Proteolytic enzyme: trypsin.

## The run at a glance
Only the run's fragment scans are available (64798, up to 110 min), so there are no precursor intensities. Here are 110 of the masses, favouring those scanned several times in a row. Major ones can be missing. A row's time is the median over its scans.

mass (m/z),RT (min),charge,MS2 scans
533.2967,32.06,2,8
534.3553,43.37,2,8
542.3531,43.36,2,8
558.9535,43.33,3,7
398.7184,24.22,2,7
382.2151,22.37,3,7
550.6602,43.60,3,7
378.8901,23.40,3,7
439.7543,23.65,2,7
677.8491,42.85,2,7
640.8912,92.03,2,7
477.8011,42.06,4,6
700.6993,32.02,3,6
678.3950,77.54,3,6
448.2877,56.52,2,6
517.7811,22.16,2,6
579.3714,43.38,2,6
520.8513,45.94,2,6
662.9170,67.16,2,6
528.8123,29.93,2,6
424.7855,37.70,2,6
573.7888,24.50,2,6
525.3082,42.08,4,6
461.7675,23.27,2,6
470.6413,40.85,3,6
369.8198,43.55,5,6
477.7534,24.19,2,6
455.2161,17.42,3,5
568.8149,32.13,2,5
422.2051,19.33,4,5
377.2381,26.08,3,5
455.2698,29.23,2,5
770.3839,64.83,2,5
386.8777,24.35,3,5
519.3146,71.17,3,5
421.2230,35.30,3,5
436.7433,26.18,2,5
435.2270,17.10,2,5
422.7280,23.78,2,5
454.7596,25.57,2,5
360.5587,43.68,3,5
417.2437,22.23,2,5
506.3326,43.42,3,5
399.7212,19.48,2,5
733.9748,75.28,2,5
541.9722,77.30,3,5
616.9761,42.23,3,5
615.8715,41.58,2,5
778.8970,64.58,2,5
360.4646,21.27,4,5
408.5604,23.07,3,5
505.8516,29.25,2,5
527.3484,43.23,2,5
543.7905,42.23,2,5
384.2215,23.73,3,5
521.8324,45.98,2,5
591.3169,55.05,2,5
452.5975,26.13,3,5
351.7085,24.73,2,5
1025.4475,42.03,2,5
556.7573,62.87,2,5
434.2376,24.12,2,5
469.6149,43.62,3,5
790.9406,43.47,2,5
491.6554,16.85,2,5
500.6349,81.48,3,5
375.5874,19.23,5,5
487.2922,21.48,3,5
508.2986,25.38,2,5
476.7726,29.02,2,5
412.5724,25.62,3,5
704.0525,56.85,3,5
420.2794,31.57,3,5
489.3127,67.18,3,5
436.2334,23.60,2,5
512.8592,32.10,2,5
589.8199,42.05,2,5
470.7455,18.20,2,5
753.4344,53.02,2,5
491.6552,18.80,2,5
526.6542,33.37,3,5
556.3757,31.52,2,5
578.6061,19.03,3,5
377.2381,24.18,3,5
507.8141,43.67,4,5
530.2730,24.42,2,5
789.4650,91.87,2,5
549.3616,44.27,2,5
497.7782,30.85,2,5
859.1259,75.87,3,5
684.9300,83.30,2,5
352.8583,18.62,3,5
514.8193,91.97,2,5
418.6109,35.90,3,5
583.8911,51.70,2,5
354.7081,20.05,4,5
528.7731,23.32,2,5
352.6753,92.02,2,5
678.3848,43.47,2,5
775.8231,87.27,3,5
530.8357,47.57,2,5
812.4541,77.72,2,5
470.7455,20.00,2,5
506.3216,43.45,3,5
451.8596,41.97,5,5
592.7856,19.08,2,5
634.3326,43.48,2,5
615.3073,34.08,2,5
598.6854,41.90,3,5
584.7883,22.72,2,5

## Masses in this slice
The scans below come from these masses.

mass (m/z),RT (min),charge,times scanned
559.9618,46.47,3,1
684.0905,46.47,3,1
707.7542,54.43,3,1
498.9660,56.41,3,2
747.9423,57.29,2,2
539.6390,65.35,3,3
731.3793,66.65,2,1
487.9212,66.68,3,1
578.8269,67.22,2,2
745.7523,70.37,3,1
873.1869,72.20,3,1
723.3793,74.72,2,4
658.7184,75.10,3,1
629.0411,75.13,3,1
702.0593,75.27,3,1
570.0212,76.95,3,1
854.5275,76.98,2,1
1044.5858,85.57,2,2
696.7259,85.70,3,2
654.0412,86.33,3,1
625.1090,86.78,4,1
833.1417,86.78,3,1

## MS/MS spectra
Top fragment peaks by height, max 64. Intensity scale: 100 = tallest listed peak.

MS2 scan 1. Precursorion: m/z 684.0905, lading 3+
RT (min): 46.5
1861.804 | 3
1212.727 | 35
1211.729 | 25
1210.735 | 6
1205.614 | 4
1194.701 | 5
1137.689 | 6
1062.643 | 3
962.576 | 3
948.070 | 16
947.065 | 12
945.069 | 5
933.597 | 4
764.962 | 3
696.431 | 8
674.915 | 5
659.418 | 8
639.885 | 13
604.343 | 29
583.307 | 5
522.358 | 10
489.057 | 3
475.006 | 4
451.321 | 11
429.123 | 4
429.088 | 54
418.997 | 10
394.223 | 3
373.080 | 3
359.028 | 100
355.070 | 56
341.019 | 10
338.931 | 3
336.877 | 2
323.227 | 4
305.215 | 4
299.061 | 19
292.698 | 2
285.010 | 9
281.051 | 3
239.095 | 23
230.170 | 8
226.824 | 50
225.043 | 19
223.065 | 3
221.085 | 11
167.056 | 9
Ions assigned: 451.321 is y1 +K[TMTpro], 522.358 is y2 +A, 659.418 is y3 +H, 639.885 is b7++, 696.431 is b8++ +I, 764.962 is b9++ +H, 305.215 is whole tag
Candidate peptides:
#1 [TMTpro]-K[TMTpro]AELGGNIHAK[TMTpro], highly likely, 90%

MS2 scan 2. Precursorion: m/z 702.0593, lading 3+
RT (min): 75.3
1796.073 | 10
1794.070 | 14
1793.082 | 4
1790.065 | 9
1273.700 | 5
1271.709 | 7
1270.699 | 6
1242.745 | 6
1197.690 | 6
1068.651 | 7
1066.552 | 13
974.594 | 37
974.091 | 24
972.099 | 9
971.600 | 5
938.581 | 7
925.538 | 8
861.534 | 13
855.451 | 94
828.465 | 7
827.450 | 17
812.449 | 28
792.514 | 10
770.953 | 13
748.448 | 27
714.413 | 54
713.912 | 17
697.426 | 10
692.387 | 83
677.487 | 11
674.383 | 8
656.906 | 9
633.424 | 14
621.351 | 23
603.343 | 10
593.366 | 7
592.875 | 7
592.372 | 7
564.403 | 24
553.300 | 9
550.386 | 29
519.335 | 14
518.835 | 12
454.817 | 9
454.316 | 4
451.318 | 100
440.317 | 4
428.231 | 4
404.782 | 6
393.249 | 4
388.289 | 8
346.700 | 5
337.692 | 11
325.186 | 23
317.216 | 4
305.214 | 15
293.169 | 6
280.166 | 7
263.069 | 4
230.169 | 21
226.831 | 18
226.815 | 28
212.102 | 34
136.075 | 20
Ions assigned: 451.318 is y1 +K[TMTpro], 550.386 is y2 +V, 697.426 is y3 +M[Oxidation], 812.449 is y4 +D, 925.538 is y5 +L, 621.351 is b4, 692.387 is b5 +A, 855.451 is b6 +Y, 1066.552 is b8 +PN, 633.424 is y3-CH4SO, 748.448 is y4-CH4SO, 861.534 is y5-CH4SO, 603.343 is b4-H2O, 674.383 is b5-H2O, 325.186 is internal-PNL, 553.300 is internal-PNLLD, 136.075 is immonium Y, 305.214 is whole tag
Candidate peptides:
#1 [TMTpro]-GGTTAYPNLLDM[Oxidation]VK[TMTpro], almost certain, 99%

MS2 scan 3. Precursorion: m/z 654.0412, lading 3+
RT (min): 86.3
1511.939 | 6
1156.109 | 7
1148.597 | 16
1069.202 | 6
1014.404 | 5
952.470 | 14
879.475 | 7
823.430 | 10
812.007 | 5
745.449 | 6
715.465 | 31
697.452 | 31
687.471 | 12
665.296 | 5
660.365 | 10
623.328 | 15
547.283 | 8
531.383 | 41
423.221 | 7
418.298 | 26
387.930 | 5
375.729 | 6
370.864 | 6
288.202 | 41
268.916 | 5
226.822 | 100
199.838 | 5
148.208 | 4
Ions assigned: 288.202 is y2 +IR, 547.283 is y5 +SGD, 660.365 is y6 +L, 823.430 is y7 +Y, 952.470 is y8 +E, 1148.597 is y10 +PV, 623.328 is y11++ +P, 418.298 is b1 +[TMTpro]-L, 531.383 is b2 +L, 715.465 is b4 +PS, 697.452 is b4-H2O, 687.471 is a4, 423.221 is internal-PPVE
Candidate peptides:
#1 [TMTpro]-LLPSPPVEYLSGDIR, almost certain, 99%

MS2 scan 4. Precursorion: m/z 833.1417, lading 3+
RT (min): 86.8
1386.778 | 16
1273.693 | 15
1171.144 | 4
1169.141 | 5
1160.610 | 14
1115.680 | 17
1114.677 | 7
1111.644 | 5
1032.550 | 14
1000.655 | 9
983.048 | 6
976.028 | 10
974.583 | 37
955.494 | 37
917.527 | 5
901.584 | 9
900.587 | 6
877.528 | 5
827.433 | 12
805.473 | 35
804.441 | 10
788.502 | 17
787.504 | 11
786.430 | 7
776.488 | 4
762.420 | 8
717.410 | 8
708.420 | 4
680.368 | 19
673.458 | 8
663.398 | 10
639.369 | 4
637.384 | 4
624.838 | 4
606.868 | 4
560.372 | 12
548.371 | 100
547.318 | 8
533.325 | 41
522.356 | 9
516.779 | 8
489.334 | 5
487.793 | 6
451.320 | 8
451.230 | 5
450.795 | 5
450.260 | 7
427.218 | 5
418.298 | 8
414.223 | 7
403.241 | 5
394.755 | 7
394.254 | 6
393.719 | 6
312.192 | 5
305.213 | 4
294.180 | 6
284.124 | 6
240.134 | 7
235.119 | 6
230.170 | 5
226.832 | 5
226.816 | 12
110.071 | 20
Ions assigned: 451.320 is y1 +K[TMTpro], 548.371 is y2 +P, 663.398 is y3 +D, 776.488 is y4 +L, 877.528 is y5 +T, 974.583 is y6 +P, 487.793 is y6++, 1111.644 is y7 +H, 983.048 is y15++, 418.298 is b1 +[TMTpro]-L, 533.325 is b2 +D, 717.410 is b4 +PS, 804.441 is b5 +S, 917.527 is b6 +L, 1032.550 is b7 +D, 1160.610 is b8 +Q, 1273.693 is b9 +L, 1386.778 is b10 +L, 762.420 is b11++ +H, 547.318 is y7-H2O++, 786.430 is b5-H2O, 235.119 is internal-HP, 294.180 is internal-PTL-H2O, 312.192 is internal-PTL, 427.218 is internal-PTLD, 110.071 is immonium H, 305.213 is whole tag
Candidate peptides:
#1 [TMTpro]-LDPSSLDQLLHPTLDPK[TMTpro], almost certain, 99%

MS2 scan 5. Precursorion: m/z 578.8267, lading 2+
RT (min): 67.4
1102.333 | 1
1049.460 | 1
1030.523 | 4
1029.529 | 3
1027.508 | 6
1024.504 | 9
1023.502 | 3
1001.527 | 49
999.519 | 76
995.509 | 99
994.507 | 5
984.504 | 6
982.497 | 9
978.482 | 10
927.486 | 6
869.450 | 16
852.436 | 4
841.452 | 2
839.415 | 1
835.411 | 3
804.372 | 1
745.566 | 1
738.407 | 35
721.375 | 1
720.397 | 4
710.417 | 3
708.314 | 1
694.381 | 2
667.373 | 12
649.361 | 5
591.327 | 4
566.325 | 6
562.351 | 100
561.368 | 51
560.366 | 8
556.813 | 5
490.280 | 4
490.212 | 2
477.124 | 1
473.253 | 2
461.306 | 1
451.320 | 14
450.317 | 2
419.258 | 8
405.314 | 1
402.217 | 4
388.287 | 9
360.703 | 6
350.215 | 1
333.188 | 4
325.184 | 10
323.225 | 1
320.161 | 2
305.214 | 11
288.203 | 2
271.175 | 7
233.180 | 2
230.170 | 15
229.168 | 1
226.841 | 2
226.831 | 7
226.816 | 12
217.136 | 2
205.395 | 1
Ions assigned: 288.203 is y2 +LR, 490.280 is y4 +AM, 591.327 is y5 +T, 419.258 is b1 +[TMTpro]-N, 566.325 is b2 +F, 667.373 is b3 +T, 738.407 is b4 +A, 869.450 is b5 +M, 271.175 is y2-NH3, 402.217 is y3-NH3, 473.253 is y4-NH3, 649.361 is b3-H2O, 720.397 is b4-H2O, 710.417 is a4, 841.452 is a5, 305.214 is whole tag
Candidate peptides:
#1 [TMTpro]-NFTAMLR, almost certain, 98%

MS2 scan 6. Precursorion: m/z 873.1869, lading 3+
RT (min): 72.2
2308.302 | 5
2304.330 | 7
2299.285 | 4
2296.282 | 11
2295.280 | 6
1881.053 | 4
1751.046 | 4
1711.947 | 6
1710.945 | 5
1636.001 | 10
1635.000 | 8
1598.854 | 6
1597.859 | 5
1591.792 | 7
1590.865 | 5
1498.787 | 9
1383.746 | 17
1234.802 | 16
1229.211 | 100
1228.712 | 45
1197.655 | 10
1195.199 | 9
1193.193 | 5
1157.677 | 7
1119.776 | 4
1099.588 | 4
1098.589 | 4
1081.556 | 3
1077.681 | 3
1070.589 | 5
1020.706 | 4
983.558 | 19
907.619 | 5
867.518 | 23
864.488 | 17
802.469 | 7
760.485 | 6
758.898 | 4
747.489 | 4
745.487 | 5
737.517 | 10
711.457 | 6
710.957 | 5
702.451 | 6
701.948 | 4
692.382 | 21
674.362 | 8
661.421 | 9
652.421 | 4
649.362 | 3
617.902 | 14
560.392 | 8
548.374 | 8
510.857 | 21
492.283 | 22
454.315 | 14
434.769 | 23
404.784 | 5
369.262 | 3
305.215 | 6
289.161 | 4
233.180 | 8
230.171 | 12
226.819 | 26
Ions assigned: 289.161 is y2 +NR, 434.769 is y4++ +K[TMTpro]F, 983.558 is y5 +D, 492.283 is y5++, 1098.589 is y6 +D, 1197.655 is y7 +V, 1383.746 is y9 +SV, 692.382 is y9++, 1498.787 is y10 +D, 1597.859 is y11 +V, 1710.945 is y12 +L, 1881.053 is y14 +AV, 737.517 is b1 +[TMTpro]-K[TMTpro], 369.262 is b1++, 404.784 is b2++ +A, 907.619 is b3 +V, 454.315 is b3++, 1020.706 is b4 +L, 510.857 is b4++, 1119.776 is b5 +V, 560.392 is b5++, 1234.802 is b6 +D, 617.902 is b6++, 661.421 is b7++ +S, 710.957 is b8++ +V, 760.485 is b9++ +V, 1635.000 is b10 +D, 1081.556 is y6-NH3, 652.421 is b7-H2O++, 701.948 is b8-H2O++, 867.518 is precursor-NH3+++, 305.215 is whole tag, 702.451 is b8-H2O++ M+1, 711.457 is b8++ M+1, 1099.588 is y6 M+1, 1598.854 is y11 M+1, 1636.001 is b10 M+1, 1711.947 is y12 M+1
Candidate peptides:
#1 [TMTpro]-K[TMTpro]AVLVDSVVDDK[TMTpro]FNR, almost certain, 99%

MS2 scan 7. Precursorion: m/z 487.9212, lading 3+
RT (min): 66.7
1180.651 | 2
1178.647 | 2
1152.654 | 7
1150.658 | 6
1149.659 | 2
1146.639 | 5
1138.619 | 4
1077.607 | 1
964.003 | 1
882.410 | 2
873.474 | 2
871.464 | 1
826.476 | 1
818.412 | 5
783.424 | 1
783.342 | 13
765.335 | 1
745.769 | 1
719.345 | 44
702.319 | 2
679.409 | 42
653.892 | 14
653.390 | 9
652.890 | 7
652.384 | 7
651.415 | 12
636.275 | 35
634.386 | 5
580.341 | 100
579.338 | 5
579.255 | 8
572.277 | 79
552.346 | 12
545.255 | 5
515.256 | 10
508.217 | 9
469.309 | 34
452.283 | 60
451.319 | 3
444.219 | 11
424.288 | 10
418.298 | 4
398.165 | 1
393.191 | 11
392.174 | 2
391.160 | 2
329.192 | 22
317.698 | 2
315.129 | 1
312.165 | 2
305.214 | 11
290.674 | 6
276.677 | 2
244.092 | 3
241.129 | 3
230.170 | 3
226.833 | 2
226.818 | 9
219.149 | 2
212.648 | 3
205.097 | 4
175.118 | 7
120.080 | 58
Ions assigned: 175.118 is y1 +R, 393.191 is y3 +AM[Oxidation], 508.217 is y4 +D, 579.255 is y5 +A, 636.275 is y6 +G, 783.342 is y7 +F, 392.174 is y7++, 882.410 is y8 +V, 452.283 is b1 +[TMTpro]-F, 580.341 is b2 +Q, 679.409 is b3 +V, 826.476 is b4 +F, 329.192 is y3-CH4SO, 444.219 is y4-CH4SO, 515.256 is y5-CH4SO, 572.277 is y6-CH4SO, 719.345 is y7-CH4SO, 765.335 is y7-H2O, 818.412 is y8-CH4SO, 424.288 is a1, 552.346 is a2, 651.415 is a3, 205.097 is internal-FG, 244.092 is internal-GAD, 315.129 is internal-GADA, 391.160 is internal-FGAD, 120.080 is immonium F, 305.214 is whole tag
Candidate peptides:
#1 [TMTpro]-FQVFGADAM[Oxidation]R, almost certain, 99%

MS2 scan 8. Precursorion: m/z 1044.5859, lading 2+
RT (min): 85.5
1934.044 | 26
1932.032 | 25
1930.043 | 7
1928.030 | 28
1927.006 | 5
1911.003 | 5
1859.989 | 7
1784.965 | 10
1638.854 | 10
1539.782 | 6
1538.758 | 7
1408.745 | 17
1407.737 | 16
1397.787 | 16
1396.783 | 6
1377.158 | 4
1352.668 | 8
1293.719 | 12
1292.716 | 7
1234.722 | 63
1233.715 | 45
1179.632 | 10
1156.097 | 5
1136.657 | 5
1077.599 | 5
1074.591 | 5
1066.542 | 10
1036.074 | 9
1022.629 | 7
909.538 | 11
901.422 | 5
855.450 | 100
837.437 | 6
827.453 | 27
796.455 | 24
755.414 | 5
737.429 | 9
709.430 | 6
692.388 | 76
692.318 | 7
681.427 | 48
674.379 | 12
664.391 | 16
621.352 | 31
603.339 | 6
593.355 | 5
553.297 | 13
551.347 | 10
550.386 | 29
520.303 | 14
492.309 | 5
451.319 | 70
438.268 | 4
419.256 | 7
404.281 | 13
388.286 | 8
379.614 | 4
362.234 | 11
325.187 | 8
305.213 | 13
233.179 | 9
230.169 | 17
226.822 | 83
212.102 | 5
Compared with scan 2, the neutral mass is about 16.00 Da lighter. The peaks in common include that scan's b4, b5, b6, b8, y1 and y2. Shifted by that mass: that scan's y3 to 681.427, y4 to 796.455, y5 to 909.538.
Ions assigned: 451.319 is y1 +K[TMTpro], 550.386 is y2 +V, 681.427 is y3 +M, 796.455 is y4 +D, 909.538 is y5 +L, 1022.629 is y6 +L, 1136.657 is y7 +N, 1233.715 is y8 +P, 1396.783 is y9 +Y, 362.234 is b1 +[TMTpro]-G, 419.256 is b2 +G, 520.303 is b3 +T, 621.352 is b4 +T, 692.388 is b5 +A, 855.450 is b6 +Y, 1066.542 is b8 +PN, 1179.632 is b9 +L, 1292.716 is b10 +L, 1407.737 is b11 +D, 603.339 is b4-H2O, 674.379 is b5-H2O, 837.437 is b6-H2O, 492.309 is a3, 593.355 is a4, 664.391 is a5, 827.453 is a6, 1036.074 is precursor-NH3++, 212.102 is internal-PN, 325.187 is internal-PNL, 438.268 is internal-PNLL, 553.297 is internal-PNLLD, 305.213 is whole tag, 1234.722 is y8 M+1, 1408.745 is b11 M+1
Candidate peptides:
#1 [TMTpro]-GGTTAYPNLLDMVK[TMTpro], almost certain, 99%

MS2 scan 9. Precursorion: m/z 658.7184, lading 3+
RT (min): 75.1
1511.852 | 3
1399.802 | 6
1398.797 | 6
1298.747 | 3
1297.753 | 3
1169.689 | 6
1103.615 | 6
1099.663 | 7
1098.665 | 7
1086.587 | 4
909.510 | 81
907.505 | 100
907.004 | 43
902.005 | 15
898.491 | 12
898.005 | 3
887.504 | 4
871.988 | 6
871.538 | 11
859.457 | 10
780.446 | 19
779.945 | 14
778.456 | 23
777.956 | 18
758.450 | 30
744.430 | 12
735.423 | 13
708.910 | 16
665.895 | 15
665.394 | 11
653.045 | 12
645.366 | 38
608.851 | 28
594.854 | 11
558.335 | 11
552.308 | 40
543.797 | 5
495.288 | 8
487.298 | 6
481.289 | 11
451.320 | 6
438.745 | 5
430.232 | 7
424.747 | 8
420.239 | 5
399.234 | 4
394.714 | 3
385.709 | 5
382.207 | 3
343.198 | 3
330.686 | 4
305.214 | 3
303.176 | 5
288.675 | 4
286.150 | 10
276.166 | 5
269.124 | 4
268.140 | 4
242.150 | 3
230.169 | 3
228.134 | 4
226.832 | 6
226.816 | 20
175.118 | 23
Ions assigned: 175.118 is y1 +R, 303.176 is y2 +Q, 487.298 is y4 +AI, 558.335 is y5 +A, 645.366 is y6 +S, 758.450 is y7 +L, 871.538 is y8 +I, 1098.665 is y10 +LN, 1169.689 is y11 +A, 1297.753 is y12 +Q, 1398.797 is y13 +T, 777.956 is y14++ +R, 420.239 is b1 +[TMTpro]-D, 288.675 is b2++ +R, 438.745 is b5++ +TQA, 495.288 is b6++ +L, 1103.615 is b7 +N, 552.308 is b7++, 608.851 is b8++ +I, 665.394 is b9++ +L, 708.910 is b10++ +S, 744.430 is b11++ +A, 779.945 is b12++ +A, 286.150 is y2-NH3, 399.234 is y3-NH3, 330.686 is b3-NH3++, 394.714 is b4-NH3++, 859.457 is b5-NH3, 430.232 is b5-NH3++, 1086.587 is b7-NH3, 543.797 is b7-NH3++, 735.423 is b11-H2O++, 653.045 is precursor-NH3+++, 228.134 is internal-LN, 242.150 is internal-IQ, 343.198 is internal-LSAA, 305.214 is whole tag, 665.895 is b9++ M+1, 778.456 is y14++ M+1, 780.446 is b12++ M+1, 1099.663 is y10 M+1, 1298.747 is y12 M+1, 1399.802 is y13 M+1
Candidate peptides:
#1 [TMTpro]-DRTQALNILSAAIQR, almost certain, 99%

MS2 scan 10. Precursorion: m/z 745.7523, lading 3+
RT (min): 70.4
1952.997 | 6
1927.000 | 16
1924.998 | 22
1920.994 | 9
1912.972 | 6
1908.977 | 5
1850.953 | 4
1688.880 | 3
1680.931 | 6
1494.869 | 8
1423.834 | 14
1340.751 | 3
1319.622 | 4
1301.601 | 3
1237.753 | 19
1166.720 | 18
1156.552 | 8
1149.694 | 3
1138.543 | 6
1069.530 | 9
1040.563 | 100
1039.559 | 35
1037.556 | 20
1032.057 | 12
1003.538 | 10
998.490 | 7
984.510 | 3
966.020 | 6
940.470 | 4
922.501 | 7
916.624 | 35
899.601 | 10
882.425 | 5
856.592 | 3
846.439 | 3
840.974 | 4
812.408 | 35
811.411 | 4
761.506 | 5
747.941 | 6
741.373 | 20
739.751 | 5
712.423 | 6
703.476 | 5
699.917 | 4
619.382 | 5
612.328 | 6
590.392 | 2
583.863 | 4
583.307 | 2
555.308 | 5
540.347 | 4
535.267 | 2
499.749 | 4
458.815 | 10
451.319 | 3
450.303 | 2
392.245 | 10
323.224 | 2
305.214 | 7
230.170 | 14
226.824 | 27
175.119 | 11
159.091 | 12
Ions assigned: 175.119 is y1 +R, 916.624 is y5, 458.815 is y5++, 540.347 is y6++ +Y, 1166.720 is y7 +S, 583.863 is y7++, 1237.753 is y8 +A, 619.382 is y8++, 1423.834 is y9 +W, 712.423 is y9++, 1494.869 is y10 +A, 747.941 is y10++, 1680.931 is y12 +GE, 840.974 is y12++, 922.501 is y13++ +Y, 392.245 is b1 +[TMTpro]-S, 555.308 is b2 +Y, 612.328 is b3 +G, 741.373 is b4 +E, 812.408 is b5 +A, 998.490 is b6 +W, 1069.530 is b7 +A, 1156.552 is b8 +S, 1319.622 is b9 +Y, 590.392 is y2-NH3, 703.476 is y3-NH3, 899.601 is y5-NH3, 450.303 is y5-NH3++, 1149.694 is y7-NH3, 1138.543 is b8-H2O, 1301.601 is b9-H2O, 739.751 is precursor-H2O+++, 159.091 is immonium W, 305.214 is whole tag
Candidate peptides:
#1 [TMTpro]-SYGEAWASYPVLK[TMTpro]R, almost certain, 99%

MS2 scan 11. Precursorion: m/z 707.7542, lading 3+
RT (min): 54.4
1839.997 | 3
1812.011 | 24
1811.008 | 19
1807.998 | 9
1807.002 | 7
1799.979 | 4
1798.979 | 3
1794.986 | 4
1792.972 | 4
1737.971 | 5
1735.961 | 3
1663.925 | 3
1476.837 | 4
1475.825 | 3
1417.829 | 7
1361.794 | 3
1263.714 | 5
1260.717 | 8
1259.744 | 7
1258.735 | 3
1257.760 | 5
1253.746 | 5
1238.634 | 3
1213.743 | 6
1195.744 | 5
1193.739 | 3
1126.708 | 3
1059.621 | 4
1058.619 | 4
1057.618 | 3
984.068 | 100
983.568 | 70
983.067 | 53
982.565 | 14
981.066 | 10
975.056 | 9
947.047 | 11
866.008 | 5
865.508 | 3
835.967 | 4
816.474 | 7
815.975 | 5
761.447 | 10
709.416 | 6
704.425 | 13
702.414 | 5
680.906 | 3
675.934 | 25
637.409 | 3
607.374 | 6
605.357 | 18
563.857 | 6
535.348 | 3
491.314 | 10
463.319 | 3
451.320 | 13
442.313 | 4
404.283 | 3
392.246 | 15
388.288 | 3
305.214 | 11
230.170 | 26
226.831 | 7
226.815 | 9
Ions assigned: 451.320 is y1 +K[TMTpro], 442.313 is y2++ +K[TMTpro], 535.348 is y4++ +GE, 1126.708 is y5 +G, 563.857 is y5++, 1213.743 is y6 +S, 607.374 is y6++, 680.906 is y7++ +F, 1417.829 is y8 +G, 709.416 is y8++, 815.975 is y10++ +NV, 865.508 is y11++ +V, 392.246 is b1 +[TMTpro]-S, 491.314 is b2 +V, 605.357 is b3 +N, 704.425 is b4 +V, 761.447 is b5 +G, 1238.634 is b10, 835.967 is b11++ +K[TMTpro], 463.319 is a2, 305.214 is whole tag, 816.474 is y10++ M+1, 866.008 is y11++ M+1
Candidate peptides:
#1 [TMTpro]-SVNVGFSGGEK[TMTpro]K[TMTpro], almost certain, 99%

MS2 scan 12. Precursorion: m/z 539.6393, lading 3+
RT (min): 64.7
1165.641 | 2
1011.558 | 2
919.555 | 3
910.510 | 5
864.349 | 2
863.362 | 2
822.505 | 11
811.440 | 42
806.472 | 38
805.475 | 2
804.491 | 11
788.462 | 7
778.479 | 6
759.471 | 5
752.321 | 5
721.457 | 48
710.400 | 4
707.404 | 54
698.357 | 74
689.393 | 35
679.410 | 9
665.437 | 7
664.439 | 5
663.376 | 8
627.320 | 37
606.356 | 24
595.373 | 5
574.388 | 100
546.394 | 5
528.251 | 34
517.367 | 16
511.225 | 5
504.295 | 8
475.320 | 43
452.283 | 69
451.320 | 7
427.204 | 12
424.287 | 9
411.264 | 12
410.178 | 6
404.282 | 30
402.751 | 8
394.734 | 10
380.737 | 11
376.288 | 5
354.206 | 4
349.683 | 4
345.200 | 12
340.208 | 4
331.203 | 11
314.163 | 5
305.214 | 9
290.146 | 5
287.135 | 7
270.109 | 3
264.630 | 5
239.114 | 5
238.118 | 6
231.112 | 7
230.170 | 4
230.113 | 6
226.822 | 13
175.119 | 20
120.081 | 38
Ions assigned: 175.119 is y1 +R, 290.146 is y2 +D, 427.204 is y3 +H, 528.251 is y4 +T, 264.630 is y4++, 627.320 is y5 +V, 314.163 is y5++, 698.357 is y6 +A, 349.683 is y6++, 811.440 is y7 +I, 910.510 is y8 +V, 1011.558 is y9 +T, 1165.641 is y11 +PG, 452.283 is b1 +[TMTpro]-F, 606.356 is b3 +PG, 707.404 is b4 +T, 806.472 is b5 +V, 919.555 is b6 +I, 410.178 is y3-NH3, 511.225 is y4-NH3, 689.393 is b4-H2O, 788.462 is b5-H2O, 424.287 is a1, 679.410 is a4, 778.479 is a5, 239.114 is internal-TH, 120.081 is immonium F, 305.214 is whole tag
Candidate peptides:
#1 [TMTpro]-FPGTVIAVTHDR, almost certain, 99%
Likely interfering peptide: [TMTpro]-VLGANFDGSK[TMTpro]/3 at m/z 539.31, with 451.320 is y1, 517.367 is b2, 574.388 is b3, 595.373 is y3, 710.400 is y4, 759.471 is b5

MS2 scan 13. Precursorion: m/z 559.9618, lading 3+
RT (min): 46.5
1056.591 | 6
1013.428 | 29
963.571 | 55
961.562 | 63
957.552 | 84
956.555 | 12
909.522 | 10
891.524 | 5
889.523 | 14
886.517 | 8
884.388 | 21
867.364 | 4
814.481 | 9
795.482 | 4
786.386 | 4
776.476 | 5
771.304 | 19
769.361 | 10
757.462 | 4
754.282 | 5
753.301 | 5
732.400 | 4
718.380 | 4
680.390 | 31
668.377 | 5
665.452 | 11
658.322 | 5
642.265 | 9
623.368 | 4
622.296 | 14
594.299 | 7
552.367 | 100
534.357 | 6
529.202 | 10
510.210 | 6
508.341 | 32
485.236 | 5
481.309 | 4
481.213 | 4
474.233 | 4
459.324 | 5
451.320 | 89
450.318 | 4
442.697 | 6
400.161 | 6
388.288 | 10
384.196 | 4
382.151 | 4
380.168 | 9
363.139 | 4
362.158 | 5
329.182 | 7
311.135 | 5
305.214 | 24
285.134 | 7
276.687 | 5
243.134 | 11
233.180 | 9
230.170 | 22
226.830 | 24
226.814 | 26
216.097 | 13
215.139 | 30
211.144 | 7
Ions assigned: 451.320 is y1 +K[TMTpro], 552.367 is y2 +T, 276.687 is y2++, 665.452 is y3 +I, 909.522 is y5 +DE, 1056.591 is y6 +F, 718.380 is y9++ +NQH, 243.134 is b2 +LE, 485.236 is b4 +NQ, 622.296 is b5 +H, 769.361 is b6 +F, 884.388 is b7 +D, 442.697 is b7++, 1013.428 is b8 +E, 534.357 is y2-H2O, 776.476 is y4-H2O, 867.364 is b7-NH3, 215.139 is a2, 329.182 is a3, 594.299 is a5, 380.168 is internal-NQH, 400.161 is internal-HFD, 529.202 is internal-HFDE, 305.214 is whole tag
Candidate peptides:
#1 LENQHFDEITK[TMTpro], almost certain, 99%

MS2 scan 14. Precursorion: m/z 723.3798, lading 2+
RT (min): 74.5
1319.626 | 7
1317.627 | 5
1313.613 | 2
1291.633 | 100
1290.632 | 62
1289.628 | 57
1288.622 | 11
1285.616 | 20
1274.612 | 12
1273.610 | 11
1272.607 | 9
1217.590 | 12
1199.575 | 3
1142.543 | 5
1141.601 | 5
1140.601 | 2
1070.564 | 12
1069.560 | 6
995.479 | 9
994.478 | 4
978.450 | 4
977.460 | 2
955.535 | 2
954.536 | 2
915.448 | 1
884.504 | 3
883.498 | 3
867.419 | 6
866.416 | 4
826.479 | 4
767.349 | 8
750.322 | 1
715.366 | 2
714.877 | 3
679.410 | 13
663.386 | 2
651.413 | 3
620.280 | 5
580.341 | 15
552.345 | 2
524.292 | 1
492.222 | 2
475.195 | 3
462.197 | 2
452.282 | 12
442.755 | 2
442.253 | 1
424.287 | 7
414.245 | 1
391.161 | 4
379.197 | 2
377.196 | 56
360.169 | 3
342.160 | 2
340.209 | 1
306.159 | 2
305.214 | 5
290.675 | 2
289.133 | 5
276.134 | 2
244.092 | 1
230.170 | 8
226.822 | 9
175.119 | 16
Compared with scan 7, this peptide measures about 16.00 Da lighter. Shared peaks include that scan's b1, b2, b3, b4 and y1. Shifted by that mass: that scan's y3 to 377.196, y4 to 492.222, y6 to 620.280, y7 to 767.349, y8 to 866.416.
Ions assigned: 175.119 is y1 +R, 306.159 is y2 +M, 377.196 is y3 +A, 492.222 is y4 +D, 620.280 is y6 +GA, 767.349 is y7 +F, 866.416 is y8 +V, 994.478 is y9 +Q, 452.282 is b1 +[TMTpro]-F, 580.341 is b2 +Q, 679.410 is b3 +V, 826.479 is b4 +F, 883.498 is b5 +G, 954.536 is b6 +A, 1069.560 is b7 +D, 1140.601 is b8 +A, 289.133 is y2-NH3, 360.169 is y3-NH3, 475.195 is y4-NH3, 750.322 is y7-NH3, 424.287 is a1, 552.345 is a2, 651.413 is a3, 244.092 is internal-GAD, 276.134 is internal-FGA, 391.161 is internal-FGAD, 305.214 is whole tag
Candidate peptides:
#1 [TMTpro]-FQVFGADAMR, almost certain, 99%

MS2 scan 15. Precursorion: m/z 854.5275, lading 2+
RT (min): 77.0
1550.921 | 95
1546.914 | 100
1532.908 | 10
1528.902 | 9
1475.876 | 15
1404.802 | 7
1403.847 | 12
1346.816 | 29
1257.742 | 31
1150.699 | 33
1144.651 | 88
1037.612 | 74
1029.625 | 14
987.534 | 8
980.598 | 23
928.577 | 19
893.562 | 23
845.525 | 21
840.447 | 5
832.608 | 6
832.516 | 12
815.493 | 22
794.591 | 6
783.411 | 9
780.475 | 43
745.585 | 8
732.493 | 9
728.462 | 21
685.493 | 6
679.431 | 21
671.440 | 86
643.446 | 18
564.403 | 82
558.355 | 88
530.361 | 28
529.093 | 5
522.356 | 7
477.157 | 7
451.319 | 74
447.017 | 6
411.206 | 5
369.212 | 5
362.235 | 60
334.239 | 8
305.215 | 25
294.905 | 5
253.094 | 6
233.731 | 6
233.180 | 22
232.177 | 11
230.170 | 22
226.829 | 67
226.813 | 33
Ions assigned: 451.319 is y1 +K[TMTpro], 564.403 is y2 +I, 679.431 is y3 +D, 780.475 is y4 +T, 893.562 is y5 +L, 980.598 is y6 +S, 1037.612 is y7 +G, 1150.699 is y8 +I, 1346.816 is y10 +PV, 362.235 is b1 +[TMTpro]-G, 558.355 is b3 +PV, 671.440 is b4 +I, 728.462 is b5 +G, 815.493 is b6 +S, 928.577 is b7 +L, 1029.625 is b8 +T, 1144.651 is b9 +D, 1257.742 is b10 +I, 334.239 is a1, 530.361 is a3, 643.446 is a4, 845.525 is precursor-H2O++, 305.215 is whole tag
Candidate peptides:
#1 [TMTpro]-GPVIGSLTDIK[TMTpro], almost certain, 99%

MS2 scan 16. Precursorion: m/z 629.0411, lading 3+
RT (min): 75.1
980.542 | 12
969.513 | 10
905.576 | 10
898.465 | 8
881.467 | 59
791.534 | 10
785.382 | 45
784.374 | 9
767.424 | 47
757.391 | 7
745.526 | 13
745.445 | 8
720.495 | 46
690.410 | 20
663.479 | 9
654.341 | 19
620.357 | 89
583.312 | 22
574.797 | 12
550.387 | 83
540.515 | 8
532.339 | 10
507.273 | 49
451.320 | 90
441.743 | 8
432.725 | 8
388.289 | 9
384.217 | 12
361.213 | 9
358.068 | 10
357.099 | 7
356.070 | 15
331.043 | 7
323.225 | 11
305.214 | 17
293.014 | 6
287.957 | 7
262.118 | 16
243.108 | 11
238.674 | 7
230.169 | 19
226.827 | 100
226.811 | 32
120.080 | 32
Ions assigned: 451.320 is y1 +K[TMTpro], 550.387 is y2 +V, 663.479 is y3 +I, 720.495 is y4 +G, 791.534 is y5 +A, 905.576 is y6 +N, 507.273 is b2 +[TMTpro]-SD, 620.357 is b3 +L, 767.424 is b4 +F, 881.467 is b5 +N, 980.542 is b6 +V, 243.108 is internal-NAG, 262.118 is internal-FN, 120.080 is immonium F, 305.214 is whole tag
Candidate peptides:
#1 [TMTpro]-SDLFNVNAGIVK[TMTpro], almost certain, 99%

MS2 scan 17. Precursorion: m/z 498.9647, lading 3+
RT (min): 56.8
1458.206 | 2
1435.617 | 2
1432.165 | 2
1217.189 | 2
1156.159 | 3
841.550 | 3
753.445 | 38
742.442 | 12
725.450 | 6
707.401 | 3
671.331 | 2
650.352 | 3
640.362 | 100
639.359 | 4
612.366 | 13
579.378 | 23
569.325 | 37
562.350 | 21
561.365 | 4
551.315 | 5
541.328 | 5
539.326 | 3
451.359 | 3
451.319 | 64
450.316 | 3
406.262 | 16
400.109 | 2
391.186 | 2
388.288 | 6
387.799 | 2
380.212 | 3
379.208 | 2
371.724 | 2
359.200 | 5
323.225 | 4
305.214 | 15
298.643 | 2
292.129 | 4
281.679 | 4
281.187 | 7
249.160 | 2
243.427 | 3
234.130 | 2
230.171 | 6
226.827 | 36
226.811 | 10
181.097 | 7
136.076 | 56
Ions assigned: 451.319 is y1 +K[TMTpro], 579.378 is y2 +Q, 742.442 is y3 +Y, 371.724 is y3++, 406.262 is b1 +[TMTpro]-T, 569.325 is b2 +Y, 640.362 is b3 +A, 753.445 is b4 +I, 561.365 is y2-H2O, 562.350 is y2-NH3, 281.679 is y2-NH3++, 551.315 is b2-H2O, 541.328 is a2, 612.366 is a3, 725.450 is a4, 292.129 is internal-YQ, 136.076 is immonium Y, 305.214 is whole tag
Candidate peptides:
#1 [TMTpro]-TYAIYQK[TMTpro], almost certain, 99%

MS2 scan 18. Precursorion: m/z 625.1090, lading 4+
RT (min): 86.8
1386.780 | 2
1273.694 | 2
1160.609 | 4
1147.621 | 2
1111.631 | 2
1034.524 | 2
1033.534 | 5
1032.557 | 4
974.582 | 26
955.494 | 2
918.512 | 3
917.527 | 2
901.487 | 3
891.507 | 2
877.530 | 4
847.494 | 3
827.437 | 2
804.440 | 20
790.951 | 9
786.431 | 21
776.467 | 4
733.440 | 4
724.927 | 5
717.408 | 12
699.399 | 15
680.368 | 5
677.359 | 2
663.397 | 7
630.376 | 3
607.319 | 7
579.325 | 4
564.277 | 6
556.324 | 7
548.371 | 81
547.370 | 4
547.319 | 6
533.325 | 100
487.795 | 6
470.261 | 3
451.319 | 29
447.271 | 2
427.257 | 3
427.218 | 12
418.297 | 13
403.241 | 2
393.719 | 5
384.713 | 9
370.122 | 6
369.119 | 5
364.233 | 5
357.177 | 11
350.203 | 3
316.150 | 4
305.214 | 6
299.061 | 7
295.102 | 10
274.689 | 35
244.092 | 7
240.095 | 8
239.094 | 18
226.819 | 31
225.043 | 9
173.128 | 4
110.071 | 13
The same neutral mass as scan 4, in a different charge state and at about the same time. Shared peaks include that scan's b10, y1, y2, y3, y5, y6, y6++ and y7.
Ions assigned: 451.319 is y1 +K[TMTpro], 548.371 is y2 +P, 274.689 is y2++, 663.397 is y3 +D, 877.530 is y5 +TL, 974.582 is y6 +P, 487.795 is y6++, 1111.631 is y7 +H, 556.324 is y7++, 733.440 is y10++ +QLL, 790.951 is y11++ +D, 847.494 is y12++ +L, 418.297 is b1 +[TMTpro]-L, 533.325 is b2 +D, 630.376 is b3 +P, 717.408 is b4 +S, 804.440 is b5 +S, 917.527 is b6 +L, 1032.557 is b7 +D, 1160.609 is b8 +Q, 1273.694 is b9 +L, 1386.780 is b10 +L, 547.319 is y7-H2O++, 724.927 is y10-NH3++, 699.399 is b4-H2O, 786.431 is b5-H2O, 244.092 is internal-DQ, 316.150 is internal-SLD, 357.177 is internal-LDQ, 364.233 is internal-LLH, 427.218 is internal-PTLD, 470.261 is internal-LDQL, 110.071 is immonium H, 305.214 is whole tag
Candidate peptides:
#1 [TMTpro]-LDPSSLDQLLHPTLDPK[TMTpro], almost certain, 99%

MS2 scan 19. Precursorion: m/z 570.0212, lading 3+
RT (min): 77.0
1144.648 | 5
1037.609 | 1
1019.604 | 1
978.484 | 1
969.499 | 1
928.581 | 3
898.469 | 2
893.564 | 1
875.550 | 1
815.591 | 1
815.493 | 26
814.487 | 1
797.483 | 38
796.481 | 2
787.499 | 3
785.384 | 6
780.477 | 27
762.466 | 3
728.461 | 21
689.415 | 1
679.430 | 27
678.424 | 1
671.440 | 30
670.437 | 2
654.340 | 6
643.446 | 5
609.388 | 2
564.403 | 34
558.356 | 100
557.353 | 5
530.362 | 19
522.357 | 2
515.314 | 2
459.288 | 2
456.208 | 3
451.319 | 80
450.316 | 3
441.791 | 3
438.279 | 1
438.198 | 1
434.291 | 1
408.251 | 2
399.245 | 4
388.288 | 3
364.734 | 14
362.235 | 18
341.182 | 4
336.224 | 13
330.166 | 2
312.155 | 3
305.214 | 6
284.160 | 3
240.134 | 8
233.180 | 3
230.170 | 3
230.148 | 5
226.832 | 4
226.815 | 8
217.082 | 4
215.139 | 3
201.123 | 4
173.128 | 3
Same neutral mass as scan 15, at another charge and at about the same time. The peaks in common include scan 15's b7, b9, y1, y2, y3, y4, y5 and y7.
Ions assigned: 451.319 is y1 +K[TMTpro], 564.403 is y2 +I, 679.430 is y3 +D, 780.477 is y4 +T, 893.564 is y5 +L, 1037.609 is y7 +GS, 362.235 is b1 +[TMTpro]-G, 459.288 is b2 +P, 558.356 is b3 +V, 671.440 is b4 +I, 728.461 is b5 +G, 815.493 is b6 +S, 928.581 is b7 +L, 1144.648 is b9 +TD, 434.291 is y1-NH3, 762.466 is y4-H2O, 875.550 is y5-H2O, 438.279 is y5-H2O++, 1019.604 is y7-H2O, 797.483 is b6-H2O, 530.362 is a3, 643.446 is a4, 787.499 is a6, 173.128 is internal-SL-CO, 201.123 is internal-SL, 215.139 is internal-LT, 217.082 is internal-TD, 312.155 is internal-LTD-H2O, 330.166 is internal-LTD, 305.214 is whole tag
Candidate peptides:
#1 [TMTpro]-GPVIGSLTDIK[TMTpro], almost certain, 99%
Likely interfering peptide: [TMTpro]-YADMLAMSAK[TMTpro]/3 at m/z 570.31, with 522.357 is y2, 609.388 is y3, 654.340 is b3, 785.384 is b4, 898.469 is b5, 969.499 is b6

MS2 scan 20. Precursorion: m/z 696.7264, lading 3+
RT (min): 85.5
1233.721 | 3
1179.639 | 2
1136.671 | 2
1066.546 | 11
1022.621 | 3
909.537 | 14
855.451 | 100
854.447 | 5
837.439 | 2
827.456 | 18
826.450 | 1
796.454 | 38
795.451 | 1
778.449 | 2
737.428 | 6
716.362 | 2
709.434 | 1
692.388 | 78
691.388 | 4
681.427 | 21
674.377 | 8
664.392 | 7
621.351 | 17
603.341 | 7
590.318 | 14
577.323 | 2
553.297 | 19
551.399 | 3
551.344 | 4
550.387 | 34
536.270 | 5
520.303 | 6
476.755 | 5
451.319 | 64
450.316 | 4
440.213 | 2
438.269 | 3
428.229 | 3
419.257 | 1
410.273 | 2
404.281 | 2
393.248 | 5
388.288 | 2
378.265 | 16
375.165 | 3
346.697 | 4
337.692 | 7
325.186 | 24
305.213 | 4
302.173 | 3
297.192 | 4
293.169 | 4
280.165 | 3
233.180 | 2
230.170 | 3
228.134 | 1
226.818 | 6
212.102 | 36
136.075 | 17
The same neutral mass as scan 8, at another charge and at about the same time. Recurring here: that scan's y1, y2, y3, y4, y5, y6, y7 and y8.
Ions assigned: 451.319 is y1 +K[TMTpro], 550.387 is y2 +V, 681.427 is y3 +M, 796.454 is y4 +D, 909.537 is y5 +L, 1022.621 is y6 +L, 1136.671 is y7 +N, 1233.721 is y8 +P, 419.257 is b2 +[TMTpro]-GG, 520.303 is b3 +T, 621.351 is b4 +T, 692.388 is b5 +A, 855.451 is b6 +Y, 1066.546 is b8 +PN, 1179.639 is b9 +L, 778.449 is y4-H2O, 826.450 is y12-H2O++, 603.341 is b4-H2O, 674.377 is b5-H2O, 837.439 is b6-H2O, 664.392 is a5, 827.456 is a6, 212.102 is internal-PN, 228.134 is internal-NL, 325.186 is internal-PNL, 375.165 is internal-YPN, 438.269 is internal-PNLL, 553.297 is internal-PNLLD, 136.075 is immonium Y, 305.213 is whole tag
Candidate peptides:
#1 [TMTpro]-GGTTAYPNLLDMVK[TMTpro], almost certain, 99%

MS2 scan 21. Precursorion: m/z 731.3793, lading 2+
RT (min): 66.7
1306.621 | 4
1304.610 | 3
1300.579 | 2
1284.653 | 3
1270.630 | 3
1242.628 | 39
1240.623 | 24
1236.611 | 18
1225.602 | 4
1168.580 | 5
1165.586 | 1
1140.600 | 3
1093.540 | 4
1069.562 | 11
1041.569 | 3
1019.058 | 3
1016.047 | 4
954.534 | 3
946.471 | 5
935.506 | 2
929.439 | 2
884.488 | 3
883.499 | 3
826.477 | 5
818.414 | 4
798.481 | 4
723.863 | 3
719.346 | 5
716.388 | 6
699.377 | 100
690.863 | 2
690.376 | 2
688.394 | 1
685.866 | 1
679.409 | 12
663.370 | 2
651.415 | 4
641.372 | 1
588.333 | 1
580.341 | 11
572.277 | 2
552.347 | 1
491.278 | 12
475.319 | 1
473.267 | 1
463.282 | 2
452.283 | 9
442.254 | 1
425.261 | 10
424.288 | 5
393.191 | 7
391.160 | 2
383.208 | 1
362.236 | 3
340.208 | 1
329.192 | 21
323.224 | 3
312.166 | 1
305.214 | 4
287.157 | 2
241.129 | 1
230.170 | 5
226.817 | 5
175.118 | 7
The same neutral mass as scan 7, in a different charge state and at about the same time. The peaks in common include that scan's b1, b2, b3, b4, y1 and y3.
Ions assigned: 175.118 is y1 +R, 393.191 is y3 +AM[Oxidation], 452.283 is b1 +[TMTpro]-F, 580.341 is b2 +Q, 679.409 is b3 +V, 826.477 is b4 +F, 883.499 is b5 +G, 954.534 is b6 +A, 1069.562 is b7 +D, 1140.600 is b8 +A, 329.192 is y3-CH4SO, 572.277 is y6-CH4SO, 719.346 is y7-CH4SO, 818.414 is y8-CH4SO, 946.471 is y9-CH4SO, 424.288 is a1, 552.347 is a2, 651.415 is a3, 798.481 is a4, 1041.569 is a7, 699.377 is precursor-CH4SO++, 305.214 is whole tag
Candidate peptides:
#1 [TMTpro]-FQVFGADAM[Oxidation]R, almost certain, 99%

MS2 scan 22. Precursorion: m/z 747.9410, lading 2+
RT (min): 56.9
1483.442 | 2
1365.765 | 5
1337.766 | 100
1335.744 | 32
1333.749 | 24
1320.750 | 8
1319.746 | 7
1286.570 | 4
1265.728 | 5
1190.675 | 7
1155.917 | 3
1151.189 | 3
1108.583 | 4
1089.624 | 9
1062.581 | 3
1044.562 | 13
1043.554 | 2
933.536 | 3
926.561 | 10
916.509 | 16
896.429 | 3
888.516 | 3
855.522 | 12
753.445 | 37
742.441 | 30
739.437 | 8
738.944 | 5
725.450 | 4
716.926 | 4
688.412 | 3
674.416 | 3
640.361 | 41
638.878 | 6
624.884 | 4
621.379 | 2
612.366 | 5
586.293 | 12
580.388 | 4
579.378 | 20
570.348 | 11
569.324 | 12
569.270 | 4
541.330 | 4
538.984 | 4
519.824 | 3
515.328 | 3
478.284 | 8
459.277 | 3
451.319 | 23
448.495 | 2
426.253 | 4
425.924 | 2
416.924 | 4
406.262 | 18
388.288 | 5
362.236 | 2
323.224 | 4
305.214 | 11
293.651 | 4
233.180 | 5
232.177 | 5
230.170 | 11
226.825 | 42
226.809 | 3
Same neutral mass as scan 17, at another charge and at about the same time. Shared peaks include scan 17's b1, b2, b3, b4, y1, y2 and y3.
Ions assigned: 451.319 is y1 +K[TMTpro], 579.378 is y2 +Q, 742.441 is y3 +Y, 855.522 is y4 +I, 926.561 is y5 +A, 1089.624 is y6 +Y, 406.262 is b1 +[TMTpro]-T, 569.324 is b2 +Y, 640.361 is b3 +A, 753.445 is b4 +I, 916.509 is b5 +Y, 1044.562 is b6 +Q, 541.330 is a2, 612.366 is a3, 725.450 is a4, 888.516 is a5, 738.944 is precursor-H2O++, 739.437 is precursor-NH3++, 305.214 is whole tag
Candidate peptides:
#1 [TMTpro]-TYAIYQK[TMTpro], almost certain, 99%

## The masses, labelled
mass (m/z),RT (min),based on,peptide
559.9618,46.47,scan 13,LENQHFDEITK[TMTpro]
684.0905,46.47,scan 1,[TMTpro]-K[TMTpro]AELGGNIHAK[TMTpro]
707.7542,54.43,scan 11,[TMTpro]-SVNVGFSGGEK[TMTpro]K[TMTpro]
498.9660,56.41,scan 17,[TMTpro]-TYAIYQK[TMTpro]
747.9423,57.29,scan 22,[TMTpro]-TYAIYQK[TMTpro]
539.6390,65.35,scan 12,[TMTpro]-FPGTVIAVTHDR
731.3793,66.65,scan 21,[TMTpro]-FQVFGADAM[Oxidation]R
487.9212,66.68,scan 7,[TMTpro]-FQVFGADAM[Oxidation]R
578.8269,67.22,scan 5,[TMTpro]-NFTAMLR
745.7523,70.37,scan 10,[TMTpro]-SYGEAWASYPVLK[TMTpro]R
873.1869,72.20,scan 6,[TMTpro]-K[TMTpro]AVLVDSVVDDK[TMTpro]FNR
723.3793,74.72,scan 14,[TMTpro]-FQVFGADAMR
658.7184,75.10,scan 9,[TMTpro]-DRTQALNILSAAIQR
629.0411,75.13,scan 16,[TMTpro]-SDLFNVNAGIVK[TMTpro]
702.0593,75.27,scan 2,[TMTpro]-GGTTAYPNLLDM[Oxidation]VK[TMTpro]
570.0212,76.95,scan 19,[TMTpro]-GPVIGSLTDIK[TMTpro]
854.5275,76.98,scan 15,[TMTpro]-GPVIGSLTDIK[TMTpro]
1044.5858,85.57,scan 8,[TMTpro]-GGTTAYPNLLDMVK[TMTpro]
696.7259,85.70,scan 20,[TMTpro]-GGTTAYPNLLDMVK[TMTpro]
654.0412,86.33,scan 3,[TMTpro]-LLPSPPVEYLSGDIR
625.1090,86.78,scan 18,[TMTpro]-LDPSSLDQLLHPTLDPK[TMTpro]
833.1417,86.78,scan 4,[TMTpro]-LDPSSLDQLLHPTLDPK[TMTpro]